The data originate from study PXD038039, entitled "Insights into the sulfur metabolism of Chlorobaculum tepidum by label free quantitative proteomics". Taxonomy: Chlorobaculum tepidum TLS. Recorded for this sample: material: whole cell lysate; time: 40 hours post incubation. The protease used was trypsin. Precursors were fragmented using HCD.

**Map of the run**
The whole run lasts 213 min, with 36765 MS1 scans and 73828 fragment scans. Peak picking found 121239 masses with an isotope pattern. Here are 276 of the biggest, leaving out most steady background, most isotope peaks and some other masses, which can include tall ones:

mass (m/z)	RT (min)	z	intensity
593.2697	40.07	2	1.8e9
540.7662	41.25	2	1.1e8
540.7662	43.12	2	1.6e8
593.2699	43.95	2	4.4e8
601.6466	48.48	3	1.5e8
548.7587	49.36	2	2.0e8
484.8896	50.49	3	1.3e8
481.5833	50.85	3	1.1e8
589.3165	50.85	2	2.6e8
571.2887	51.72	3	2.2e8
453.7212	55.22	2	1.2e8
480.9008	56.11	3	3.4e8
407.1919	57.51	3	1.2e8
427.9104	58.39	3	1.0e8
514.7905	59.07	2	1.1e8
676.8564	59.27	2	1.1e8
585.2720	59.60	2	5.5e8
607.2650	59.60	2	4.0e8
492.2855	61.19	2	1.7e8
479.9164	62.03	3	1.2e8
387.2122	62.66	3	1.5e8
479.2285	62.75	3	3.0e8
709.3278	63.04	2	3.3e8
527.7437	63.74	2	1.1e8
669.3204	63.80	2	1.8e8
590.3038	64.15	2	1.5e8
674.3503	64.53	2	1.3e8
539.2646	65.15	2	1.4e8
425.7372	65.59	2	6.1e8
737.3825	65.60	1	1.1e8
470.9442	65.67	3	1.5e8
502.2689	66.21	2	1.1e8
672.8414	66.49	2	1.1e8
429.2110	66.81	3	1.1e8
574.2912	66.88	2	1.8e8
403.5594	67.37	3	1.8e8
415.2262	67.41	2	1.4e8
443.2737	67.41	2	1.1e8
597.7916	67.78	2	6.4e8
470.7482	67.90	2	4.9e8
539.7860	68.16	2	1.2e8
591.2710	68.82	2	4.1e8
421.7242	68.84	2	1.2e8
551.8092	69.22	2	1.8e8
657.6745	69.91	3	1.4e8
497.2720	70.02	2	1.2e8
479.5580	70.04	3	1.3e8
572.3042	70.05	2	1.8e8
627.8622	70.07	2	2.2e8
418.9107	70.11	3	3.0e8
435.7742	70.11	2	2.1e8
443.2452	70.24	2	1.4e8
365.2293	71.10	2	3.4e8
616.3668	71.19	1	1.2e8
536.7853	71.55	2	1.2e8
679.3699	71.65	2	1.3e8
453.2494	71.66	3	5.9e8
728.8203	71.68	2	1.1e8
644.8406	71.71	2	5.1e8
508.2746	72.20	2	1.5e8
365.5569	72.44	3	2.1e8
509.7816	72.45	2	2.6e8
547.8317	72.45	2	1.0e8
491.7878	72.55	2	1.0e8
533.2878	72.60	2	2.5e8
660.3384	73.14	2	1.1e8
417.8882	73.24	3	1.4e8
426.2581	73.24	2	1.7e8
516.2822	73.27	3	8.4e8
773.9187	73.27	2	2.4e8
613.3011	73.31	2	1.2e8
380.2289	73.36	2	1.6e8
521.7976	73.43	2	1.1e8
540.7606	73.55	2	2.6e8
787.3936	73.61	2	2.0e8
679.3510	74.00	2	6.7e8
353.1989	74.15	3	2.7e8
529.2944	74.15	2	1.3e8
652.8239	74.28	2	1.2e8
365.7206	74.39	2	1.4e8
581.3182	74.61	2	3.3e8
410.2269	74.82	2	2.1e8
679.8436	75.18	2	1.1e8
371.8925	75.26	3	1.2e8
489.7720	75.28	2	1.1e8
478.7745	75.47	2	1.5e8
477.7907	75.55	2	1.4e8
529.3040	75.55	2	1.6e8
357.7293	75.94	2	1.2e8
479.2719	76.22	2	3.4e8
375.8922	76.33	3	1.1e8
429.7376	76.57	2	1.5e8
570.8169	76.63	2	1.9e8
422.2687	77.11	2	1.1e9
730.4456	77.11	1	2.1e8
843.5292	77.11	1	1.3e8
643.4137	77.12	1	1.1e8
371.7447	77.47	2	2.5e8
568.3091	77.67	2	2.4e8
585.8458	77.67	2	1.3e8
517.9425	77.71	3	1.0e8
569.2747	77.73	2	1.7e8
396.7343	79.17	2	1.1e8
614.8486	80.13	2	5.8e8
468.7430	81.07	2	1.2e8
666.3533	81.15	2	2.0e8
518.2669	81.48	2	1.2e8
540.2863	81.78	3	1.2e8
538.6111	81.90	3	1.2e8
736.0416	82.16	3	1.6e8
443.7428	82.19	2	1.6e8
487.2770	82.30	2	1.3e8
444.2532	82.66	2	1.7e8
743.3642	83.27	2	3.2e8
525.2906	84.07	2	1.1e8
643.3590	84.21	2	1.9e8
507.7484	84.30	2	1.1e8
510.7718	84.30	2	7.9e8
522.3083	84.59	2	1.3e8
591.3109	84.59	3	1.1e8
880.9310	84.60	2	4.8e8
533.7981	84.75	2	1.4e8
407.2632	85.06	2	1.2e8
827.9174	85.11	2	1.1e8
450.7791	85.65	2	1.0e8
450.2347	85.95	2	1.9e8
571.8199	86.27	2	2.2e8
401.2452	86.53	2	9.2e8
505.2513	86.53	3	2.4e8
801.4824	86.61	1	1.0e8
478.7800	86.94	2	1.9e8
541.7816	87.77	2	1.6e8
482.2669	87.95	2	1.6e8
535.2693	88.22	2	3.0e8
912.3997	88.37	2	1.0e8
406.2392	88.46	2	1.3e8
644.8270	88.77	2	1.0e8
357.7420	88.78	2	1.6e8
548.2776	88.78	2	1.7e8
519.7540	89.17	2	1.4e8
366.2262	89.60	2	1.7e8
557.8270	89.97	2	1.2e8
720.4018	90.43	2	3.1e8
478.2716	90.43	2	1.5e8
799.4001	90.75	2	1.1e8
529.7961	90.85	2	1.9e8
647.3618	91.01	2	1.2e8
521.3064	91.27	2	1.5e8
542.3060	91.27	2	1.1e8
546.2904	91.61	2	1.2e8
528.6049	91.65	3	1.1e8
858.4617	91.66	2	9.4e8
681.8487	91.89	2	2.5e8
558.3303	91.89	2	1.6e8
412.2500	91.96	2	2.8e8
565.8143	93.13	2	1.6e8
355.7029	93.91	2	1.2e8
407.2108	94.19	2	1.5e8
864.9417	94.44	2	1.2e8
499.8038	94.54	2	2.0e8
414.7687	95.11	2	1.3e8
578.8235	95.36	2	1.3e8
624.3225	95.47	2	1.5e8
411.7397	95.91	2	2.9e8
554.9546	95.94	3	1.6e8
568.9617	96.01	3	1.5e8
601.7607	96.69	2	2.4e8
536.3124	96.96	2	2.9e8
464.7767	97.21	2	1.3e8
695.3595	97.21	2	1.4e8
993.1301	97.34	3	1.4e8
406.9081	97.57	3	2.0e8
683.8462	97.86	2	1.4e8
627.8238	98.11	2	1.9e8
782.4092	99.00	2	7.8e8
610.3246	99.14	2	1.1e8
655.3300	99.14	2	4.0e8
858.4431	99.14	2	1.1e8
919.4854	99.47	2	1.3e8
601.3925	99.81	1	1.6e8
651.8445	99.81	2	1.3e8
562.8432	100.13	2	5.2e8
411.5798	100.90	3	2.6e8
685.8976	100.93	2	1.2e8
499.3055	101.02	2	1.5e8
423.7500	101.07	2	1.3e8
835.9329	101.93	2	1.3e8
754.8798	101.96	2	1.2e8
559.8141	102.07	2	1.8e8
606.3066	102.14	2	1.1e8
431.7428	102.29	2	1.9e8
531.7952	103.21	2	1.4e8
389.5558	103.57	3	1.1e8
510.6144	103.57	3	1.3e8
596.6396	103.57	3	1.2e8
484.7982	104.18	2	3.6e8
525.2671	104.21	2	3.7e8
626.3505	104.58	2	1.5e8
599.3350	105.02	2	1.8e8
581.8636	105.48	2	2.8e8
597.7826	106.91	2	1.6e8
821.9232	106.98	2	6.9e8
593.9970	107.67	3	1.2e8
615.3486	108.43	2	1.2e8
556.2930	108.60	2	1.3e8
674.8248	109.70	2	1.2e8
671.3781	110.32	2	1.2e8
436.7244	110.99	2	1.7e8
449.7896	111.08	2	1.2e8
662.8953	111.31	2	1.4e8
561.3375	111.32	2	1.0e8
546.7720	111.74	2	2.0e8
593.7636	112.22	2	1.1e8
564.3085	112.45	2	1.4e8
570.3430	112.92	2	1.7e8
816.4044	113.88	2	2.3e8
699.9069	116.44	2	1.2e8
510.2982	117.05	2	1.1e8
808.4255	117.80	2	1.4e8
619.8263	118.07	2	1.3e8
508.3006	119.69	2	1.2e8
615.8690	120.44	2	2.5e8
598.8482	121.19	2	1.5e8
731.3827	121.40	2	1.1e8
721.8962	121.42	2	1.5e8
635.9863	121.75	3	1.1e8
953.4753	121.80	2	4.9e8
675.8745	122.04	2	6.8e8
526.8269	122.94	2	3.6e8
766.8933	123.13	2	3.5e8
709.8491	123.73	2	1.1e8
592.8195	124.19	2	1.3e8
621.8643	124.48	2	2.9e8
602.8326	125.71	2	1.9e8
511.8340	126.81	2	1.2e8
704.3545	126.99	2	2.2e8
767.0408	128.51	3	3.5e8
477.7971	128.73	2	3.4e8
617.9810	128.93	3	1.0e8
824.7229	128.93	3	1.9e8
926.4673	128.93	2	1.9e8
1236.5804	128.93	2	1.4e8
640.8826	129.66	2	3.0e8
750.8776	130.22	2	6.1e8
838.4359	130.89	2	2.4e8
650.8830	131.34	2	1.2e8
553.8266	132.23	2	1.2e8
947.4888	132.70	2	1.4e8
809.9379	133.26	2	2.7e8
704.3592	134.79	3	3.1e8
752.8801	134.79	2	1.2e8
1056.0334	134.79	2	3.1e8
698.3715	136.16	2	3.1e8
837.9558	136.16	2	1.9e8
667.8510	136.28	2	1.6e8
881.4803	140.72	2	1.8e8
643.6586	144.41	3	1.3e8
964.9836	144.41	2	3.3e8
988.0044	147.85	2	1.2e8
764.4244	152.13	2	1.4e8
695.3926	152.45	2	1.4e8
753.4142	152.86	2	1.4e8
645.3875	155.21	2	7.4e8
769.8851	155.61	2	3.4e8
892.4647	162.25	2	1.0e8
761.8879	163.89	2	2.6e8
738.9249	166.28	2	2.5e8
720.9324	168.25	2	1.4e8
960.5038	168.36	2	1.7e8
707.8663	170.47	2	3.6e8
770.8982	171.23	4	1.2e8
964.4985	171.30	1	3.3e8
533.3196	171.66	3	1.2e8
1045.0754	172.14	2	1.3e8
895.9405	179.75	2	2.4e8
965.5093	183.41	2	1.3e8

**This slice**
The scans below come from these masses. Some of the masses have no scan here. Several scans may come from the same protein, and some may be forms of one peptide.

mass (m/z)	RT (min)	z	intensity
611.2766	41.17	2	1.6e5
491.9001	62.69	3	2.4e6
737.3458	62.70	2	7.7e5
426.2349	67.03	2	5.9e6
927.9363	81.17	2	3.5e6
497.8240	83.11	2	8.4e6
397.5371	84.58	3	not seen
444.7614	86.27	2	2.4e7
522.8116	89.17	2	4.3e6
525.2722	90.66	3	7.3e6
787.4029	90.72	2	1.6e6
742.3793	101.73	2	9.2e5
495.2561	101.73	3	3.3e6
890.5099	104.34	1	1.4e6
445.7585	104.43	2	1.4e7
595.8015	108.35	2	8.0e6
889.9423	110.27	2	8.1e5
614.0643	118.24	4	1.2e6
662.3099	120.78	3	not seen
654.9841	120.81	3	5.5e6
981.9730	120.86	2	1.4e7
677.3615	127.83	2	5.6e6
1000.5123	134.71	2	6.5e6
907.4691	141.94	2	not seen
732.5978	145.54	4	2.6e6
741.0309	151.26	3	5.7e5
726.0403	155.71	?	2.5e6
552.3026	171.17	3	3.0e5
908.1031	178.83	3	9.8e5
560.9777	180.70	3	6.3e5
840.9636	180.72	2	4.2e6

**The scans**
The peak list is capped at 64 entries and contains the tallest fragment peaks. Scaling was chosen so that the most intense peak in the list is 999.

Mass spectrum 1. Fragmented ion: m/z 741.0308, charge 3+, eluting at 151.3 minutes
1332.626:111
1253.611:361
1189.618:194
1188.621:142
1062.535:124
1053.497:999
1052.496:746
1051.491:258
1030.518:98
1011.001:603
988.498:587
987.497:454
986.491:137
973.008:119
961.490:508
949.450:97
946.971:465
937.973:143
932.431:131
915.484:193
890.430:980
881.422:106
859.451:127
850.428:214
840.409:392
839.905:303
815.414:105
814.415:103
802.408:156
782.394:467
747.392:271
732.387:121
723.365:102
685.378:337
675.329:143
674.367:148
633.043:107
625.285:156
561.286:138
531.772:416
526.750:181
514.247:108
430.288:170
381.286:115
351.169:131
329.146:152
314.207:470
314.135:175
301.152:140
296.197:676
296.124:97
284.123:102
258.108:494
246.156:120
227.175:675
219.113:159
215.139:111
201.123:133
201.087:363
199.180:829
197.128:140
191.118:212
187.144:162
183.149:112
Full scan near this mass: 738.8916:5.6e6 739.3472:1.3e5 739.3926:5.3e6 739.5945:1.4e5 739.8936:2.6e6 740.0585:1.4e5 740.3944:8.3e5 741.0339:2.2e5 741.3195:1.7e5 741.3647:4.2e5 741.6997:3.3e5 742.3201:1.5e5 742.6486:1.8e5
Proposed peptide: AEGALTDTITADISDMADVRR (99%)
From: Sepiapterin reductase (CT0609, Q8KES3)
Labelled peaks: 201.087 b2+, 258.108 b3+, 301.152 a4+, 329.146 b4+, 430.288 y3+, 531.772 y9++, 675.329 y12++, 747.392 y6+, 782.394 y14++, 839.905 y15++, 840.409 y15++ isotope, 881.422 y16-H2O++, 890.430 y16++, 932.431 y8-NH3+, 937.973 y17-H2O++, 946.971 y17++, 949.450 y8+, 1011.001 y19++, 1062.535 y9+, 1332.626 y12-NH3+

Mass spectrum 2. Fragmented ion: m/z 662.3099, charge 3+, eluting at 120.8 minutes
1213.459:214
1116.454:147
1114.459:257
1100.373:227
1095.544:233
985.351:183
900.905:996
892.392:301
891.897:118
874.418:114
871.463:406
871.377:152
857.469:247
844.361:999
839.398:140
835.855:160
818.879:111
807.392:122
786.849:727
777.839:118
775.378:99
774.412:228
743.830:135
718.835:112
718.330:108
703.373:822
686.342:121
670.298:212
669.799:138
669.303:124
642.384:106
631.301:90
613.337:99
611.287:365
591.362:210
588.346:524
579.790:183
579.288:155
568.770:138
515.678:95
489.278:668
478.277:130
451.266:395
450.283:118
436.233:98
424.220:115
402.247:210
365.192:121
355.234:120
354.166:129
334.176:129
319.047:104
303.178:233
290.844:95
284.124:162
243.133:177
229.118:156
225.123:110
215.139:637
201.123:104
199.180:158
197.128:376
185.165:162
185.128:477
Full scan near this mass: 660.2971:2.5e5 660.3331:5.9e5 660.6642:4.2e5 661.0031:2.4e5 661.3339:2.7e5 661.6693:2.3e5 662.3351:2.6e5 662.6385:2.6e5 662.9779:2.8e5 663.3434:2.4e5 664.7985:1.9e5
Proposed peptide: AIIDSFSDENPADVSVAGR + a sodium ion in place of a proton (+21.982 Da) (site open) (90%)
From: Lysine--tRNA ligase (lysS, Q8KCM7)
Labelled peaks: 185.128 b2+, 201.123 int(ID-CO), 229.118 int(ID), 284.124 int(PAD), 303.178 y3+, 402.247 y4+, 436.233 y9++, 489.278 y5+, 568.770 y11++, 588.346 y6+, 669.799 y13++, 670.298 y13++ isotope, 686.342 y7-NH3+, 703.373 y7+, 774.412 y8+, 777.839 y15-H2O++, 786.849 y15++, 835.855 y16-NH3++, 844.361 y16++, 871.463 y9+, 891.897 y17-H2O++, 892.392 y17-NH3++, 900.905 y17++, 1114.459 b10+

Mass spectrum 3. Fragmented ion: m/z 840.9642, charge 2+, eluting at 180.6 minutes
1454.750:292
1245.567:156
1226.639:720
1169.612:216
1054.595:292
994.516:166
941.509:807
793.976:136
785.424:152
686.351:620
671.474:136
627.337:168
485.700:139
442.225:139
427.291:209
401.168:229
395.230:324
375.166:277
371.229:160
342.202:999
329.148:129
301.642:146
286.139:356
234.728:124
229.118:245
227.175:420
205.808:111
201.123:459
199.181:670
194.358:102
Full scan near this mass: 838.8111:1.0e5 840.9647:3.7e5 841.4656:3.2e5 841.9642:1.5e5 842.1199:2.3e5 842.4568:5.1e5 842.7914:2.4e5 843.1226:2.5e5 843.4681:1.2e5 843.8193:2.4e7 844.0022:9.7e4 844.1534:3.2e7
Proposed peptide: LLDIGDIVGVSGFTFK (98%)
From: Lysine--tRNA ligase (lysS, Q8KCM7)
Labelled peaks: 199.181 a2+, 201.123 int(LD-CO), 227.175 b2+, 229.118 int(LD), 286.139 int(DIG), 342.202 b3+, 395.230 y3+, 401.168 int(DIGD), 627.337 b6+, 686.351 y6+, 785.424 y7+, 941.509 y9+, 1054.595 y10+, 1169.612 y11+, 1226.639 y12+, 1454.750 y14+

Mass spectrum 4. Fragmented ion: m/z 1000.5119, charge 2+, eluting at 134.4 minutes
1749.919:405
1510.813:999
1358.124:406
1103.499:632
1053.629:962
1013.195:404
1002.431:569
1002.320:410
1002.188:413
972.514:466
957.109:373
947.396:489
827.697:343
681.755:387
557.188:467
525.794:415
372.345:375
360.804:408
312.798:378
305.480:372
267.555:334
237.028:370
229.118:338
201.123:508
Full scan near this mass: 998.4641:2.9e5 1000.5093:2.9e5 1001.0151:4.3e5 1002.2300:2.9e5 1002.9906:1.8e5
Proposed peptide: TVVEEIILRPTSGDIQDD (60%)
From: Sepiapterin reductase (CT0609, Q8KES3), if the peptide is right
Labelled peaks: 201.123 b2+, 947.396 y9+, 1053.629 b9+, 1103.499 y10+, 1510.813 b14+

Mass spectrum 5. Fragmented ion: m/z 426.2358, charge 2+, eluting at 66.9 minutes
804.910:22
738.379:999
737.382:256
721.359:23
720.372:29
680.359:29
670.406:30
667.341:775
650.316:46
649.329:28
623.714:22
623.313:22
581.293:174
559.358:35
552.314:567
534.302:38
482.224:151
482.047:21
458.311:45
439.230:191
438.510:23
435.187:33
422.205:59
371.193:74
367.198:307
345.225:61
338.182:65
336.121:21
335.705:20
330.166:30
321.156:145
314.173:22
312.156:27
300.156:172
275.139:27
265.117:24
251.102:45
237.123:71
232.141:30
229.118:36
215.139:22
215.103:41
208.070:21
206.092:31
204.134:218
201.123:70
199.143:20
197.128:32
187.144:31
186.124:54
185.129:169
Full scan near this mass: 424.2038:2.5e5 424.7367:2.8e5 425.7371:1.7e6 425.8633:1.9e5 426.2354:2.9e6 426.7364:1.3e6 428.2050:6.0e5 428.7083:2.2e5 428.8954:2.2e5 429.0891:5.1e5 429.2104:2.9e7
Proposed peptide: IADLTYR (99%)
From: Serine esterase (CT1856, Q8KBD2)
Labelled peaks: 185.129 b2+, 187.144 int(LT-CO), 197.128 int(LT-H2O), 201.123 int(DL-CO), 215.139 int(LT), 229.118 int(DL), 237.123 int(TY-CO), 265.117 int(TY), 300.156 b3+, 312.156 int(DLT-H2O), 321.156 y2-NH3+, 330.166 int(DLT), 338.182 y2+, 422.205 y3-NH3+, 439.230 y3+, 534.302 y4-H2O+, 552.314 y4+, 649.329 y5-H2O+, 650.316 y5-NH3+, 667.341 y5+, 720.372 y6-H2O+, 738.379 y6+
Looks chimeric with: IGVVDYGK (2+), giving 204.134 y2+, 367.198 y3+, 482.224 y4+, 581.293 y5+, 680.359 y6+, 737.382 y7+

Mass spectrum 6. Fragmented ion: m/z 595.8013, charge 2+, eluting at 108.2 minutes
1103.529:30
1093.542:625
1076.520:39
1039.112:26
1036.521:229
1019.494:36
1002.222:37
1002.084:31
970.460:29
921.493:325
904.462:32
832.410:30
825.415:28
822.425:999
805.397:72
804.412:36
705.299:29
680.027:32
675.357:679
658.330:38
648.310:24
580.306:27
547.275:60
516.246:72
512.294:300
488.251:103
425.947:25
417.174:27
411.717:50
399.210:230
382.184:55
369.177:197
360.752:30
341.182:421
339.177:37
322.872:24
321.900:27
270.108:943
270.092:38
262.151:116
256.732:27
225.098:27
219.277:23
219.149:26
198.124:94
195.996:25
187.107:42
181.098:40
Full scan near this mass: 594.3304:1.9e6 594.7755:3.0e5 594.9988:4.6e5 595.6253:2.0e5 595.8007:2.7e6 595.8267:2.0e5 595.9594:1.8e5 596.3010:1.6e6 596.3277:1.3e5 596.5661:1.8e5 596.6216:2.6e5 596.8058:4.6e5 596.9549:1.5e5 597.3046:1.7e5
Proposed peptide: EWTVGEWRK (75%)
From: Lipoprotein, putative (CT0872, Q8KE20), if the peptide is right
Labelled peaks: 417.174 b3+, 488.251 a4+, 516.246 b4+, 658.330 y5-NH3+, 675.357 y5+

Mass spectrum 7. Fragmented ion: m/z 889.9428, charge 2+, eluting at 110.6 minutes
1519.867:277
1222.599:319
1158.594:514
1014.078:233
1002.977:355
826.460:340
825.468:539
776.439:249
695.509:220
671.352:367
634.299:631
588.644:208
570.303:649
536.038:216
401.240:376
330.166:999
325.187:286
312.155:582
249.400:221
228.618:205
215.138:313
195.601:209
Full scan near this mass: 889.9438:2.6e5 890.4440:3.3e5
Proposed peptide: ITDVQPGAVYTPM(ox)WGK (90%)
From: Sepiapterin reductase (CT0609, Q8KES3)
Labelled peaks: 215.138 b2+, 312.155 b3-H2O+, 325.187 int(VQP), 330.166 b3+, 570.303 y5-CH4SO+, 634.299 y5+, 671.352 y6-CH4SO+, 1158.594 y11-CH4SO+, 1222.599 y11+

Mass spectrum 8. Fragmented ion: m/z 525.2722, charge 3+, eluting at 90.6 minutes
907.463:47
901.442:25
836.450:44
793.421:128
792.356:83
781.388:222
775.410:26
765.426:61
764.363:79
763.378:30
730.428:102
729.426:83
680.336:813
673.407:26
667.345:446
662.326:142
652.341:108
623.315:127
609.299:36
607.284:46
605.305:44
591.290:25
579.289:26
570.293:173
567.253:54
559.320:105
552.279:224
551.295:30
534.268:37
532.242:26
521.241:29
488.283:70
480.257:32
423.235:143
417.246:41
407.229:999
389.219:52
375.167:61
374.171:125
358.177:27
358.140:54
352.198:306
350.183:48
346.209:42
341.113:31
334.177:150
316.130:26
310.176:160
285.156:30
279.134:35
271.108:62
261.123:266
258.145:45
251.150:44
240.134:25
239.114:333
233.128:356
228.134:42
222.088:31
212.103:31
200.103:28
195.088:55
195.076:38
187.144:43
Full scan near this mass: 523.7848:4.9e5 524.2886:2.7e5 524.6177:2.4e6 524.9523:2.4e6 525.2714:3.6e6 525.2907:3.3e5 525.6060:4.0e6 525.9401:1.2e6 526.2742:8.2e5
Proposed peptide: THLAEAGINPYPYK (99%)
From: Lysine--tRNA ligase (lysS, Q8KCM7)
Labelled peaks: 212.103 int(NP), 228.134 int(IN), 233.128 int(PY-CO), 239.114 b2+, 251.150 int(HL), 261.123 int(PY), 285.156 int(GIN), 310.176 y2+, 334.177 y5++, 352.198 b3+, 358.177 int(PYP), 375.167 int(NPY), 389.219 y3-H2O+, 407.229 y3+, 423.235 b4+, 521.241 int(PYPY), 534.268 b5-H2O+, 552.279 b5+, 570.293 y4+, 605.305 b6-H2O+, 623.315 b6+, 652.341 a7+, 662.326 b7-H2O+, 667.345 y5+, 680.336 b7+, 764.363 y6-NH3+, 765.426 a8+, 775.410 b8-H2O+, 781.388 y6+, 793.421 b8+, 907.463 b9+

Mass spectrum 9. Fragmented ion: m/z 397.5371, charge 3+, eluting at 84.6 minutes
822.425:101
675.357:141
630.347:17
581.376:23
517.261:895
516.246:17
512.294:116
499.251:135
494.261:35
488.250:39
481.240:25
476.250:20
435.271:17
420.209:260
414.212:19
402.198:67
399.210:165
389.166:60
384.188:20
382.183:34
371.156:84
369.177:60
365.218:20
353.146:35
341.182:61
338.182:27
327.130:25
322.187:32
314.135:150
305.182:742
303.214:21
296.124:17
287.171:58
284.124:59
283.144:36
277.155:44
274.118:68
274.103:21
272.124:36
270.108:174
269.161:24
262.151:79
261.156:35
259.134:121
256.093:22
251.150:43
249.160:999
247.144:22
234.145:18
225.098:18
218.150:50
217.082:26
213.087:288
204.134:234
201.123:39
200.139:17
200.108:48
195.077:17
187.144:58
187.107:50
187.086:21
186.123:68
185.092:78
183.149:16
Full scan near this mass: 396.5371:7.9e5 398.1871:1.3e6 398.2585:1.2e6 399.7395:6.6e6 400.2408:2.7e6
Proposed peptide: EWTVGEWRK (70%)
From: Lipoprotein, putative (CT0872, Q8KE20), if the peptide is right
Labelled peaks: 303.214 y2+, 338.182 y5++, 488.250 a4+, 516.246 b4+, 675.357 y5+

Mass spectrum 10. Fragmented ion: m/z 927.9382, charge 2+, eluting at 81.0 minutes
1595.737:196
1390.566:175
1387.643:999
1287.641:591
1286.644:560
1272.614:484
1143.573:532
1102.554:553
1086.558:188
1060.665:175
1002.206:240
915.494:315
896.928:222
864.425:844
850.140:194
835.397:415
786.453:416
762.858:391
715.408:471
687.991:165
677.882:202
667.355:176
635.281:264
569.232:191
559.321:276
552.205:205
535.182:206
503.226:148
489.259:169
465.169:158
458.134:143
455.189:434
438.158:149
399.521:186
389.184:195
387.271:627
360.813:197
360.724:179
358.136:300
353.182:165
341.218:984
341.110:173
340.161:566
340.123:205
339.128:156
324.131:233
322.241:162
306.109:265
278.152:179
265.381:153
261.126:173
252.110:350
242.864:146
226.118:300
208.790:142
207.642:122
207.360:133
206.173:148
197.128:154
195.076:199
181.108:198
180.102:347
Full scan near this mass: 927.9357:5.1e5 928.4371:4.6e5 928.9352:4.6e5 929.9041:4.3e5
Proposed peptide: NPQNDPSPAVSLNDQMK (90%)
From: Lysine--tRNA ligase (lysS, Q8KCM7)
Labelled peaks: 195.076 b2-NH3+, 261.126 y2-NH3+, 278.152 y2+, 340.161 b3+, 353.182 int(PSPA), 358.136 int(QND), 389.184 y3-NH3+, 455.189 int(PQND), 503.226 y4-H2O+, 552.205 b5-NH3+, 569.232 b5+, 635.281 y5+, 835.397 y7+, 1102.554 y10+, 1286.644 y12+, 1287.641 y12+ isotope

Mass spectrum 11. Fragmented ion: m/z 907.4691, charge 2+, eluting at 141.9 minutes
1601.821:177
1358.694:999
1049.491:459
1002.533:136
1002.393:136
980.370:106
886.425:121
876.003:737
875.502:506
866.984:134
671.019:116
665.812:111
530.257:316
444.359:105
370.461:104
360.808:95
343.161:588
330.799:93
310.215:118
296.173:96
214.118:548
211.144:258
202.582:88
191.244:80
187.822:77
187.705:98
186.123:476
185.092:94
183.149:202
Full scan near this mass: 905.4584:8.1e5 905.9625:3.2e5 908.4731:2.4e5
Proposed peptide: NVELPLVYAGVEPEER (90%)
From: ABC transporter, ATP-binding protein (CT1349, Q8KCR4)
Labelled peaks: 183.149 int(LP-CO), 186.123 a2+, 211.144 int(LP), 214.118 b2+, 310.215 int(PLV), 343.161 b3+, 530.257 y4+, 886.425 y8+, 1049.491 y9+, 1358.694 y12+

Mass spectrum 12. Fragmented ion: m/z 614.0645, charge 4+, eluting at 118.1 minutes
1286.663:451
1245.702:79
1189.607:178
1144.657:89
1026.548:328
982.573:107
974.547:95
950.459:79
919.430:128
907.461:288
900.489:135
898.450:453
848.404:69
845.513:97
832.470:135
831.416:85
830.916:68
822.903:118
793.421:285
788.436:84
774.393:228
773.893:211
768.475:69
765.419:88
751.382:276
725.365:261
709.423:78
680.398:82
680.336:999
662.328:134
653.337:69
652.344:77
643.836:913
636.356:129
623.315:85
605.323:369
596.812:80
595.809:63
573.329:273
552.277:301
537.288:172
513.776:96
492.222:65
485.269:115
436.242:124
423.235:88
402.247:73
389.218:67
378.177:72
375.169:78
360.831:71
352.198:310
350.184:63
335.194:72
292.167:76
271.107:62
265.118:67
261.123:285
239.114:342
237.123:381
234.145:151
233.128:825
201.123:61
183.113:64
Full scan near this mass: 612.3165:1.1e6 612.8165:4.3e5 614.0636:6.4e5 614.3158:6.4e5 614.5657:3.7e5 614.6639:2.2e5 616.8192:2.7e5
Against scan 8, this peptide measures about 879.43 Da heavier. Recurring here: that scan's b2+, b3+, b4+, b5+, b6+, b7+, b8+ and b9+. Shifted by that mass, divided by the ion's charge: scan 8's y2+ to 1189.607 (y10+ here), y3+ to 1286.663 (y11+ here), y5++ to 773.893 (y13++ here).
Proposed peptide: THLAEAGINPYPYKFDVTTTSK (99%)
From: Lysine--tRNA ligase (lysS, Q8KCM7)
Labelled peaks: 183.113 int(VT-H2O), 201.123 int(VT), 233.128 int(PY-CO), 234.145 y2+, 239.114 b2+, 261.123 int(PY), 292.167 int(YK), 335.194 y3+, 352.198 b3+, 375.169 int(NPY), 389.218 int(PYK), 423.235 b4+, 436.242 y4+, 513.776 y9++, 537.288 y5+, 552.277 b5+, 623.315 b6+, 636.356 y6+, 643.836 y11++, 652.344 a7+, 662.328 b7-H2O+, 680.336 b7+, 725.365 y12++, 751.382 y7+, 773.893 y13++, 774.393 y13++ isotope, 793.421 b8+, 830.916 y14++, 831.416 y14++ isotope, 898.450 y8+, 907.461 b9+, 950.459 b17-NH3++, 1026.548 y9+, 1189.607 y10+, 1286.663 y11+
Looks chimeric with: TYSSGVTGLEIAESIGKK (3+), giving 265.118 b2+, 845.513 y8+, 974.547 y9+, 1144.657 y11+, 1245.702 y12+

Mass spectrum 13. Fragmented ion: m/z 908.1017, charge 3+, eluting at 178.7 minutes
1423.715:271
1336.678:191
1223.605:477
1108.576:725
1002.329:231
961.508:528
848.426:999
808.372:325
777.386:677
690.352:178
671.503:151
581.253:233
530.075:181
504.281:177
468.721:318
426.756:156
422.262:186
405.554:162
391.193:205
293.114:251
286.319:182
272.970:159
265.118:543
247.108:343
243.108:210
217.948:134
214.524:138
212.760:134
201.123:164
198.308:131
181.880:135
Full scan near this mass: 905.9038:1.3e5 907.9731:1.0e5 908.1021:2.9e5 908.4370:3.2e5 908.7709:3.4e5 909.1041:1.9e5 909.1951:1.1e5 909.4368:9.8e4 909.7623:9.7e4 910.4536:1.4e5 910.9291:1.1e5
Proposed peptide: EYPM(ox)AHQINQASLDFLASWLSER (99%)
From: Serine esterase (CT1856, Q8KBD2)
Labelled peaks: 201.123 int(SL), 243.108 int(NQ), 265.118 a2+, 293.114 b2+, 391.193 y3+, 504.281 y4+, 581.253 int(PM(ox)AHQ), 690.352 y5+, 777.386 y6+, 848.426 y7+, 961.508 y8+, 1108.576 y9+, 1223.605 y10+, 1336.678 y11+, 1423.715 y12+

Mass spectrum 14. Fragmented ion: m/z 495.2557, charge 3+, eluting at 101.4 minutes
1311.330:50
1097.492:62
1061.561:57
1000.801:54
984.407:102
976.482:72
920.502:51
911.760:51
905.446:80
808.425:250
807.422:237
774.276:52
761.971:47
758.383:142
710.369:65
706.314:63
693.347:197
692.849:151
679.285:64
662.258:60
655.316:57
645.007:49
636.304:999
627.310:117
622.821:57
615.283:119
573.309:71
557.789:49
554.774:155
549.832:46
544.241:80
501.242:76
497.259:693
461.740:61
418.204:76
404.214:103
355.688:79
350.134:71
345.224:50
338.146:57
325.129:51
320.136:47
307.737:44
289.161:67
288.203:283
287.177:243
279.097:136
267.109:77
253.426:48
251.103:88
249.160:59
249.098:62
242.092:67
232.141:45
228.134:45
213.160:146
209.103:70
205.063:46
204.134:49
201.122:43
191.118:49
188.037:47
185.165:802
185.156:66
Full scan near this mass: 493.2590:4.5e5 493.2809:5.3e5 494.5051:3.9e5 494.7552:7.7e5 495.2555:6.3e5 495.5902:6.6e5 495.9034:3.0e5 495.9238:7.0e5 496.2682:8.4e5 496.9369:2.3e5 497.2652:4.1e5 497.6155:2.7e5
Proposed peptide: VIYDAFSDRELR (99%)
From: Lysine--tRNA ligase (lysS, Q8KCM7)
Labelled peaks: 185.165 a2+, 213.160 b2+, 251.103 int(YD-CO), 279.097 int(YD), 287.177 y4++, 288.203 y2+, 350.134 int(YDA), 461.740 y7++, 497.259 y8++, 554.774 y9++, 636.304 y10++, 692.849 y11++, 693.347 y11++ isotope, 758.383 y6-NH3+, 905.446 y7-NH3+, 976.482 y8-NH3+

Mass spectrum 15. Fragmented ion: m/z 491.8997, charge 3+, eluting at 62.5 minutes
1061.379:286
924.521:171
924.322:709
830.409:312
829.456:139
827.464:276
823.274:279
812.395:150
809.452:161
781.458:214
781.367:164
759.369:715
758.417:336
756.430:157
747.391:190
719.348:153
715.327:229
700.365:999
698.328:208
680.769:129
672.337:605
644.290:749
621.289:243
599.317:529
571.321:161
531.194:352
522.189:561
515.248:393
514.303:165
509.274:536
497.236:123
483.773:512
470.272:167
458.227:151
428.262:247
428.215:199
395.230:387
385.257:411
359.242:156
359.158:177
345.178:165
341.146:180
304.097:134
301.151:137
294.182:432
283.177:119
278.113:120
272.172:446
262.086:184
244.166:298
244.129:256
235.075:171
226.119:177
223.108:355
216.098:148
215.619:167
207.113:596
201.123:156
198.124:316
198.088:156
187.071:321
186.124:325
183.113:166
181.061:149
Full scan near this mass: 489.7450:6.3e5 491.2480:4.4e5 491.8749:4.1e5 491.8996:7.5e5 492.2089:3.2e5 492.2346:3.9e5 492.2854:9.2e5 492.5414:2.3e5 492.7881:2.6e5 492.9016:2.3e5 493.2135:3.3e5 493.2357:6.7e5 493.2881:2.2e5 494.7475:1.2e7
Proposed peptide: KDDVGEASYNTFK (99%)
From: Lysine--tRNA ligase (lysS, Q8KCM7)
Labelled peaks: 226.119 b2-H2O+, 244.129 b2+, 294.182 y2+, 341.146 b3-H2O+, 359.158 b3+, 395.230 y3+, 458.227 b4+, 497.236 b5-H2O+, 509.274 y4+, 515.248 b5+, 644.290 b6+, 672.337 y5+, 715.327 b7+, 759.369 y6+, 812.395 y7-H2O+, 830.409 y7+
Looks chimeric with: RALEEPLR (2+), giving 385.257 y3+, 470.272 b4+, 514.303 y4+, 599.317 b5+, 756.430 y6+, 809.452 b7+, 827.464 y7+

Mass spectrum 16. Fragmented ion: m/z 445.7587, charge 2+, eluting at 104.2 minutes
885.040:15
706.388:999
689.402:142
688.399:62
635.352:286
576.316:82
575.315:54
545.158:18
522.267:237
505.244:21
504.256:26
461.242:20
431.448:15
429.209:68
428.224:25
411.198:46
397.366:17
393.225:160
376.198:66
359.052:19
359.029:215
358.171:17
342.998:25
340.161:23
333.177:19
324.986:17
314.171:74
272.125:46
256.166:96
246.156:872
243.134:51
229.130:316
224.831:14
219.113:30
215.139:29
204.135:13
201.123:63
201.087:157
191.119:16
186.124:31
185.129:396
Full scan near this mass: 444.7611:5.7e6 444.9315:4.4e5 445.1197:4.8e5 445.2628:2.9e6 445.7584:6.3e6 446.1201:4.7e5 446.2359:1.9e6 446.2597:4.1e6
Proposed peptide: AIALEFAR (99%)
From: Sepiapterin reductase (CT0609, Q8KES3)
Labelled peaks: 185.129 b2+, 191.119 int(FA-CO), 215.139 int(LE-CO), 219.113 int(FA), 229.130 y2-NH3+, 243.134 int(LE), 246.156 y2+, 256.166 b3+, 314.171 int(ALE), 376.198 y3-NH3+, 393.225 y3+, 461.242 int(ALEF), 504.256 y4-H2O+, 505.244 y4-NH3+, 522.267 y4+, 635.352 y5+, 706.388 y6+

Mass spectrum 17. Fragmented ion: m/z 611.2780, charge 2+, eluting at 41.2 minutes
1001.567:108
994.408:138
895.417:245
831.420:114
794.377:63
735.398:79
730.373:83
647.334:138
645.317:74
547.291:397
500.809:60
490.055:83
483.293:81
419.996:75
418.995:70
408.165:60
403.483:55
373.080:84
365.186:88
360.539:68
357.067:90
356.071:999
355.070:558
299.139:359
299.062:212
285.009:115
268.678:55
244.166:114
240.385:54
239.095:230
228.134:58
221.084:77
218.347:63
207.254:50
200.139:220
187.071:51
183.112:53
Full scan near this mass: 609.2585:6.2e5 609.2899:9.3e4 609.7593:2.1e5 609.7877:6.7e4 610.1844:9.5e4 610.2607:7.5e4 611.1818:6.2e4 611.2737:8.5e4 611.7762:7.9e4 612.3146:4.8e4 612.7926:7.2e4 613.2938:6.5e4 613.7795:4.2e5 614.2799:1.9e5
Proposed peptide: YYTM(ox)GDQTVK (90%)
From: ABC transporter, ATP-binding protein (CT1349, Q8KCR4)
Labelled peaks: 299.139 a2+, 647.334 y6+, 730.373 y7-CH4SO+, 794.377 y7+, 831.420 y8-CH4SO+, 895.417 y8+

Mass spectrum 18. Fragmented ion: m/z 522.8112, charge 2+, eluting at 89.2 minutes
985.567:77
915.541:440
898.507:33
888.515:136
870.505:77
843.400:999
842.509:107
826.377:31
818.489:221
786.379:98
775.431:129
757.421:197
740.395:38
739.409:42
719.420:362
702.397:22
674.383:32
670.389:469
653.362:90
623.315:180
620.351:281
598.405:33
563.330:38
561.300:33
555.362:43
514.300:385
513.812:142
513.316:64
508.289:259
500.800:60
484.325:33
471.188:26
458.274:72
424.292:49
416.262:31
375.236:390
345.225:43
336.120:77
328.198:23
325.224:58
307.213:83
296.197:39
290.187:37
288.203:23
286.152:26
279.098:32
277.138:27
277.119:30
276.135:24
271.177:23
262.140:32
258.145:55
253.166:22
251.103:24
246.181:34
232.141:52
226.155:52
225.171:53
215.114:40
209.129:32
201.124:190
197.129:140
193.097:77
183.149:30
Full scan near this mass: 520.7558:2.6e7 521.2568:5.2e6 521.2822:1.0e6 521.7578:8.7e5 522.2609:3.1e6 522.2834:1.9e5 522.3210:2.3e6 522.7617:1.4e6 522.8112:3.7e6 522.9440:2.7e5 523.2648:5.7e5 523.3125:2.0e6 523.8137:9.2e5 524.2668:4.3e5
Proposed peptide: RLTIADSIR (99%)
From: Lysine--tRNA ligase (lysS, Q8KCM7)
Labelled peaks: 253.166 b2-NH3+, 271.177 y2-NH3+, 288.203 y2+, 375.236 y3+, 484.325 b4+, 513.812 precursor-H2O++, 514.300 precursor-NH3++, 555.362 b5+, 561.300 y5+, 653.362 b6-NH3+, 670.389 b6+, 674.383 y6+, 739.409 b7-H2O+, 740.395 b7-NH3+, 757.421 b7+, 775.431 y7+, 842.509 a8+, 870.505 b8+, 888.515 y8+
Looks chimeric with: KPVVGFIAGR (2+), giving 226.155 b2+, 232.141 y2+, 325.224 b3+, 416.262 y4+, 424.292 b4+, 563.330 y5+, 620.351 y6+, 719.420 y7+, 818.489 y8+, 915.541 y9+

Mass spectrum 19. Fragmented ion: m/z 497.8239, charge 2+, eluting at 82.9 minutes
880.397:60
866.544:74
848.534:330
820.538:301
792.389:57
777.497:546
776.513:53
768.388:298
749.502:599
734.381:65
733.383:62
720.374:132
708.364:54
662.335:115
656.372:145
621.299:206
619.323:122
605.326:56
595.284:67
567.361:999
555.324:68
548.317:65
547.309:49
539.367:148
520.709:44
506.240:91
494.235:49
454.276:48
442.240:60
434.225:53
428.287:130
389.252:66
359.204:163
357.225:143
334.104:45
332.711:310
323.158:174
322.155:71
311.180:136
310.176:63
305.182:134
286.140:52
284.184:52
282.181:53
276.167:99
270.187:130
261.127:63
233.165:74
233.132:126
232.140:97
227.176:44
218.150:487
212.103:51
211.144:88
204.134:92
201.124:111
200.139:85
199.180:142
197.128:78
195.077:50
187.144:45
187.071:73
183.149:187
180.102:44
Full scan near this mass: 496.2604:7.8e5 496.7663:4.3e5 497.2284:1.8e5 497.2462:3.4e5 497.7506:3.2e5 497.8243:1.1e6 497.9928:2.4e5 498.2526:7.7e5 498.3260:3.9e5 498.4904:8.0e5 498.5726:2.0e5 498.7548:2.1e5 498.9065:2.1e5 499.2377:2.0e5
Proposed peptide: SLRPIPIAK (99%)
From: Lysine--tRNA ligase (lysS, Q8KCM7)
Labelled peaks: 200.139 y2-H2O+, 201.124 b2+, 218.150 y2+, 282.181 int(PIA), 284.184 b5++, 332.711 b6++, 357.225 b3+, 389.252 b7++, 428.287 y4+, 454.276 b4+, 539.367 a5+, 567.361 b5+, 749.502 a7+, 777.497 b7+, 820.538 a8+, 848.534 b8+

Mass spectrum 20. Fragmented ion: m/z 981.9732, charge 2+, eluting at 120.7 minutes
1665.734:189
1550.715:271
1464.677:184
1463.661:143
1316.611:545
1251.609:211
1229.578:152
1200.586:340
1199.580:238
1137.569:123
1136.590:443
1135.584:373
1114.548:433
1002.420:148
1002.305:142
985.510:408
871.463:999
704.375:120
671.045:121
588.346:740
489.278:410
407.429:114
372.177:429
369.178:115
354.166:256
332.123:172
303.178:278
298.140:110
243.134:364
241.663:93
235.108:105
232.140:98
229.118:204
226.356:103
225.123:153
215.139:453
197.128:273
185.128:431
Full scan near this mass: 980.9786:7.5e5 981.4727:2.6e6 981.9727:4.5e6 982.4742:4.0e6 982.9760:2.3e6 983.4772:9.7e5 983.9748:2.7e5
Relative to scan 2, this peptide measures about 21.98 Da lighter. Shared peaks include scan 2's b2+, y3+, y5+, y6+ and y9+.
Proposed peptide: AIIDSFSDENPADVSVAGR (99%)
From: Lysine--tRNA ligase (lysS, Q8KCM7)
Labelled peaks: 185.128 b2+, 229.118 int(ID), 232.140 y2+, 235.108 int(SF), 303.178 y3+, 489.278 y5+, 588.346 y6+, 871.463 y9+, 985.510 y10+, 1114.548 y11+, 1229.578 y12+, 1316.611 y13+, 1463.661 y14+, 1550.715 y15+, 1665.734 y16+

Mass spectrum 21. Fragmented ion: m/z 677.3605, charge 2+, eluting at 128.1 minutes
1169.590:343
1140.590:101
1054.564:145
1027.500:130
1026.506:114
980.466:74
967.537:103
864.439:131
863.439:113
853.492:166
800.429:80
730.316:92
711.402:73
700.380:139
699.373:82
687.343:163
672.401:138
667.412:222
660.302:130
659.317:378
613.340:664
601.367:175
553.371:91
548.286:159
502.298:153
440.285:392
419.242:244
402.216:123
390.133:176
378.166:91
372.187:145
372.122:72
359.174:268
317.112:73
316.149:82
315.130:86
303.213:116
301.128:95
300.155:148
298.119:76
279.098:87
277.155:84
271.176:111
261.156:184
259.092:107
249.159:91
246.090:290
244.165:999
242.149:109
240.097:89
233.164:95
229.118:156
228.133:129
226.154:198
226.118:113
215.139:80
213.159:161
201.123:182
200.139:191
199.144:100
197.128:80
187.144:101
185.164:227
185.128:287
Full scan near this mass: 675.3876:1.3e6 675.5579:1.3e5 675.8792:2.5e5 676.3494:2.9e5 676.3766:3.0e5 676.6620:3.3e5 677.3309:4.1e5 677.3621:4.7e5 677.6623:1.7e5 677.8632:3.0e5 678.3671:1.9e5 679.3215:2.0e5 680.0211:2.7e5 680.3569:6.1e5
Proposed peptide: unknown

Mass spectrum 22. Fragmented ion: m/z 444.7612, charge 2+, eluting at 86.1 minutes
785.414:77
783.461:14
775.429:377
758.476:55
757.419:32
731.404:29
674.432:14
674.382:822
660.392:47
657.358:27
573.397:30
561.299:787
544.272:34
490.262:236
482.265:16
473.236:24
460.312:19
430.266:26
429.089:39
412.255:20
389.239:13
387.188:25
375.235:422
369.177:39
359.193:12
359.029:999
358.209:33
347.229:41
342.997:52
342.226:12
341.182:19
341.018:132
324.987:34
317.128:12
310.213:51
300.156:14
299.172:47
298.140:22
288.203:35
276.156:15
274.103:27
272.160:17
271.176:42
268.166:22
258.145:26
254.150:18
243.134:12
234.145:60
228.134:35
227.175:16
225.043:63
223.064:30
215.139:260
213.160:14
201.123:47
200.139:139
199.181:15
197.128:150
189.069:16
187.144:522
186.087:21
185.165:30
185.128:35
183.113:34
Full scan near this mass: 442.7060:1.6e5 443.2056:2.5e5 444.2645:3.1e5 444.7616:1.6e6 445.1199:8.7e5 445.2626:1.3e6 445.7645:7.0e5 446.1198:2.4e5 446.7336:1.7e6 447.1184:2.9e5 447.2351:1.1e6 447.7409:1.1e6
Against scan 18, the neutral mass is about 156.10 Da lighter. The peaks in common include scan 18's y2+, y3+, y5+, y6+ and y7+.
Proposed peptide: LTIADSIR (99%)
From: Lysine--tRNA ligase (lysS, Q8KCM7)
Labelled peaks: 183.113 int(SI-H2O), 185.128 int(IA), 187.144 a2+, 197.128 b2-H2O+, 201.123 int(SI), 215.139 b2+, 271.176 y2-NH3+, 274.103 int(ADS), 288.203 y2+, 300.156 int(IAD), 310.213 b3-H2O+, 358.209 y3-NH3+, 375.235 y3+, 387.188 int(IADS), 473.236 y4-NH3+, 490.262 y4+, 544.272 y5-NH3+, 561.299 y5+, 657.358 y6-NH3+, 674.382 y6+, 757.419 y7-H2O+, 775.429 y7+
Looks chimeric with: MGQLILSK (2+), giving 189.069 b2+, 234.145 y2+, 317.128 b3+, 347.229 y3+, 460.312 y4+, 573.397 y5+, 758.476 y7+

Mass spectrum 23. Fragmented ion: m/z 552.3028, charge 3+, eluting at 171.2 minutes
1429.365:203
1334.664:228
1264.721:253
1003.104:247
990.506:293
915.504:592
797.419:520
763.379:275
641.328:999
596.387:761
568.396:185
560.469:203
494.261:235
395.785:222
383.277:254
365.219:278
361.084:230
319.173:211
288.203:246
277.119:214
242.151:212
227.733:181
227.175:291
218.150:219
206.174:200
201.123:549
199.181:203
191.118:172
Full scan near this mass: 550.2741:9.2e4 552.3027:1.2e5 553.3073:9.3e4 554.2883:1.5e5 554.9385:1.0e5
Proposed peptide: RLIVGGFDGVFEFAK (99%)
From: Lysine--tRNA ligase (lysS, Q8KCM7)
Labelled peaks: 199.181 int(LI-CO), 201.123 y2-NH3+, 218.150 y2+, 227.175 int(LI), 277.119 int(FE), 365.219 y3+, 383.277 b3+, 494.261 y4+, 568.396 a6+, 596.387 b6+, 641.328 y5+, 797.419 y7+, 915.504 b9+

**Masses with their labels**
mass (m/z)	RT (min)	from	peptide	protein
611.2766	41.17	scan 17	YYTM(ox)GDQTVK	ABC transporter, ATP-binding protein (Q8KCR4)
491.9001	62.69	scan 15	KDDVGEASYNTFK	lysS
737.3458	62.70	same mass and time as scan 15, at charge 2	KDDVGEASYNTFK	lysS
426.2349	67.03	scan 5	IADLTYR	Serine esterase (Q8KBD2)
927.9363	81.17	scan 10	NPQNDPSPAVSLNDQMK	lysS
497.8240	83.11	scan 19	SLRPIPIAK	lysS
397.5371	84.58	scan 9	EWTVGEWRK (uncertain)	Lipoprotein, putative (Q8KE20), if the peptide is right
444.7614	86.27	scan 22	LTIADSIR	lysS
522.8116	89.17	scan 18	RLTIADSIR	lysS
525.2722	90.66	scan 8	THLAEAGINPYPYK	lysS
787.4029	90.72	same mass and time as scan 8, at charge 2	THLAEAGINPYPYK	lysS
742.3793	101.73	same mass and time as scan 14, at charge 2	VIYDAFSDRELR	lysS
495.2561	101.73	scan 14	VIYDAFSDRELR	lysS
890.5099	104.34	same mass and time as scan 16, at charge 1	AIALEFAR	CT0609
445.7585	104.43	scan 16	AIALEFAR	CT0609
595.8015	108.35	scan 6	EWTVGEWRK (uncertain)	Lipoprotein, putative (Q8KE20), if the peptide is right
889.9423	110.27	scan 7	ITDVQPGAVYTPM(ox)WGK	CT0609
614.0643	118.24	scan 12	THLAEAGINPYPYKFDVTTTSK	lysS
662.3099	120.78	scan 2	AIIDSFSDENPADVSVAGR and a sodium ion in place of a proton (+21.982 Da), position not fixed by the fragments	lysS
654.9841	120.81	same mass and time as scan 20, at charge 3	AIIDSFSDENPADVSVAGR	lysS
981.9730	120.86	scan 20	AIIDSFSDENPADVSVAGR	lysS
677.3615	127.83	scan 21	unknown	-
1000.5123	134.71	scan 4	TVVEEIILRPTSGDIQDD (uncertain)	CT0609, if the peptide is right
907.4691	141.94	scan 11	NVELPLVYAGVEPEER	ABC transporter, ATP-binding protein (Q8KCR4)
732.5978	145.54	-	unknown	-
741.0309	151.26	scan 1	AEGALTDTITADISDMADVRR	CT0609
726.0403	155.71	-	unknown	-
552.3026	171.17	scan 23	RLIVGGFDGVFEFAK	lysS
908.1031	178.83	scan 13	EYPM(ox)AHQINQASLDFLASWLSER	Serine esterase (Q8KBD2)
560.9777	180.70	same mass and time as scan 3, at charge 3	LLDIGDIVGVSGFTFK	lysS
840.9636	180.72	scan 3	LLDIGDIVGVSGFTFK	lysS

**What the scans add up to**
- Scans 1, 7 and 16: 3 peptides of Sepiapterin reductase (CT0609, Q8KES3). These scans cover residues 17-24, 55-75 and 183-198 of its 244 residues. Scan 4 may belong here too.
- Scans 2, 3, 8, 10, 12, 14, 15, 18, 19, 20, 22 and 23: 11 peptides of Lysine--tRNA ligase (lysS, Q8KCM7). These scans cover residues 9-25, 32-72, 100-128, 147-155, 164-175, 255-269 and 335-343 of its 511 residues.
- Scans 5 and 13: 2 peptides of Serine esterase (CT1856, Q8KBD2). These scans cover residues 199-228 of its 234 residues.
- Scans 11 and 17: 2 peptides of ABC transporter, ATP-binding protein (CT1349, Q8KCR4). These scans cover residues 16-25 and 109-124 of its 230 residues.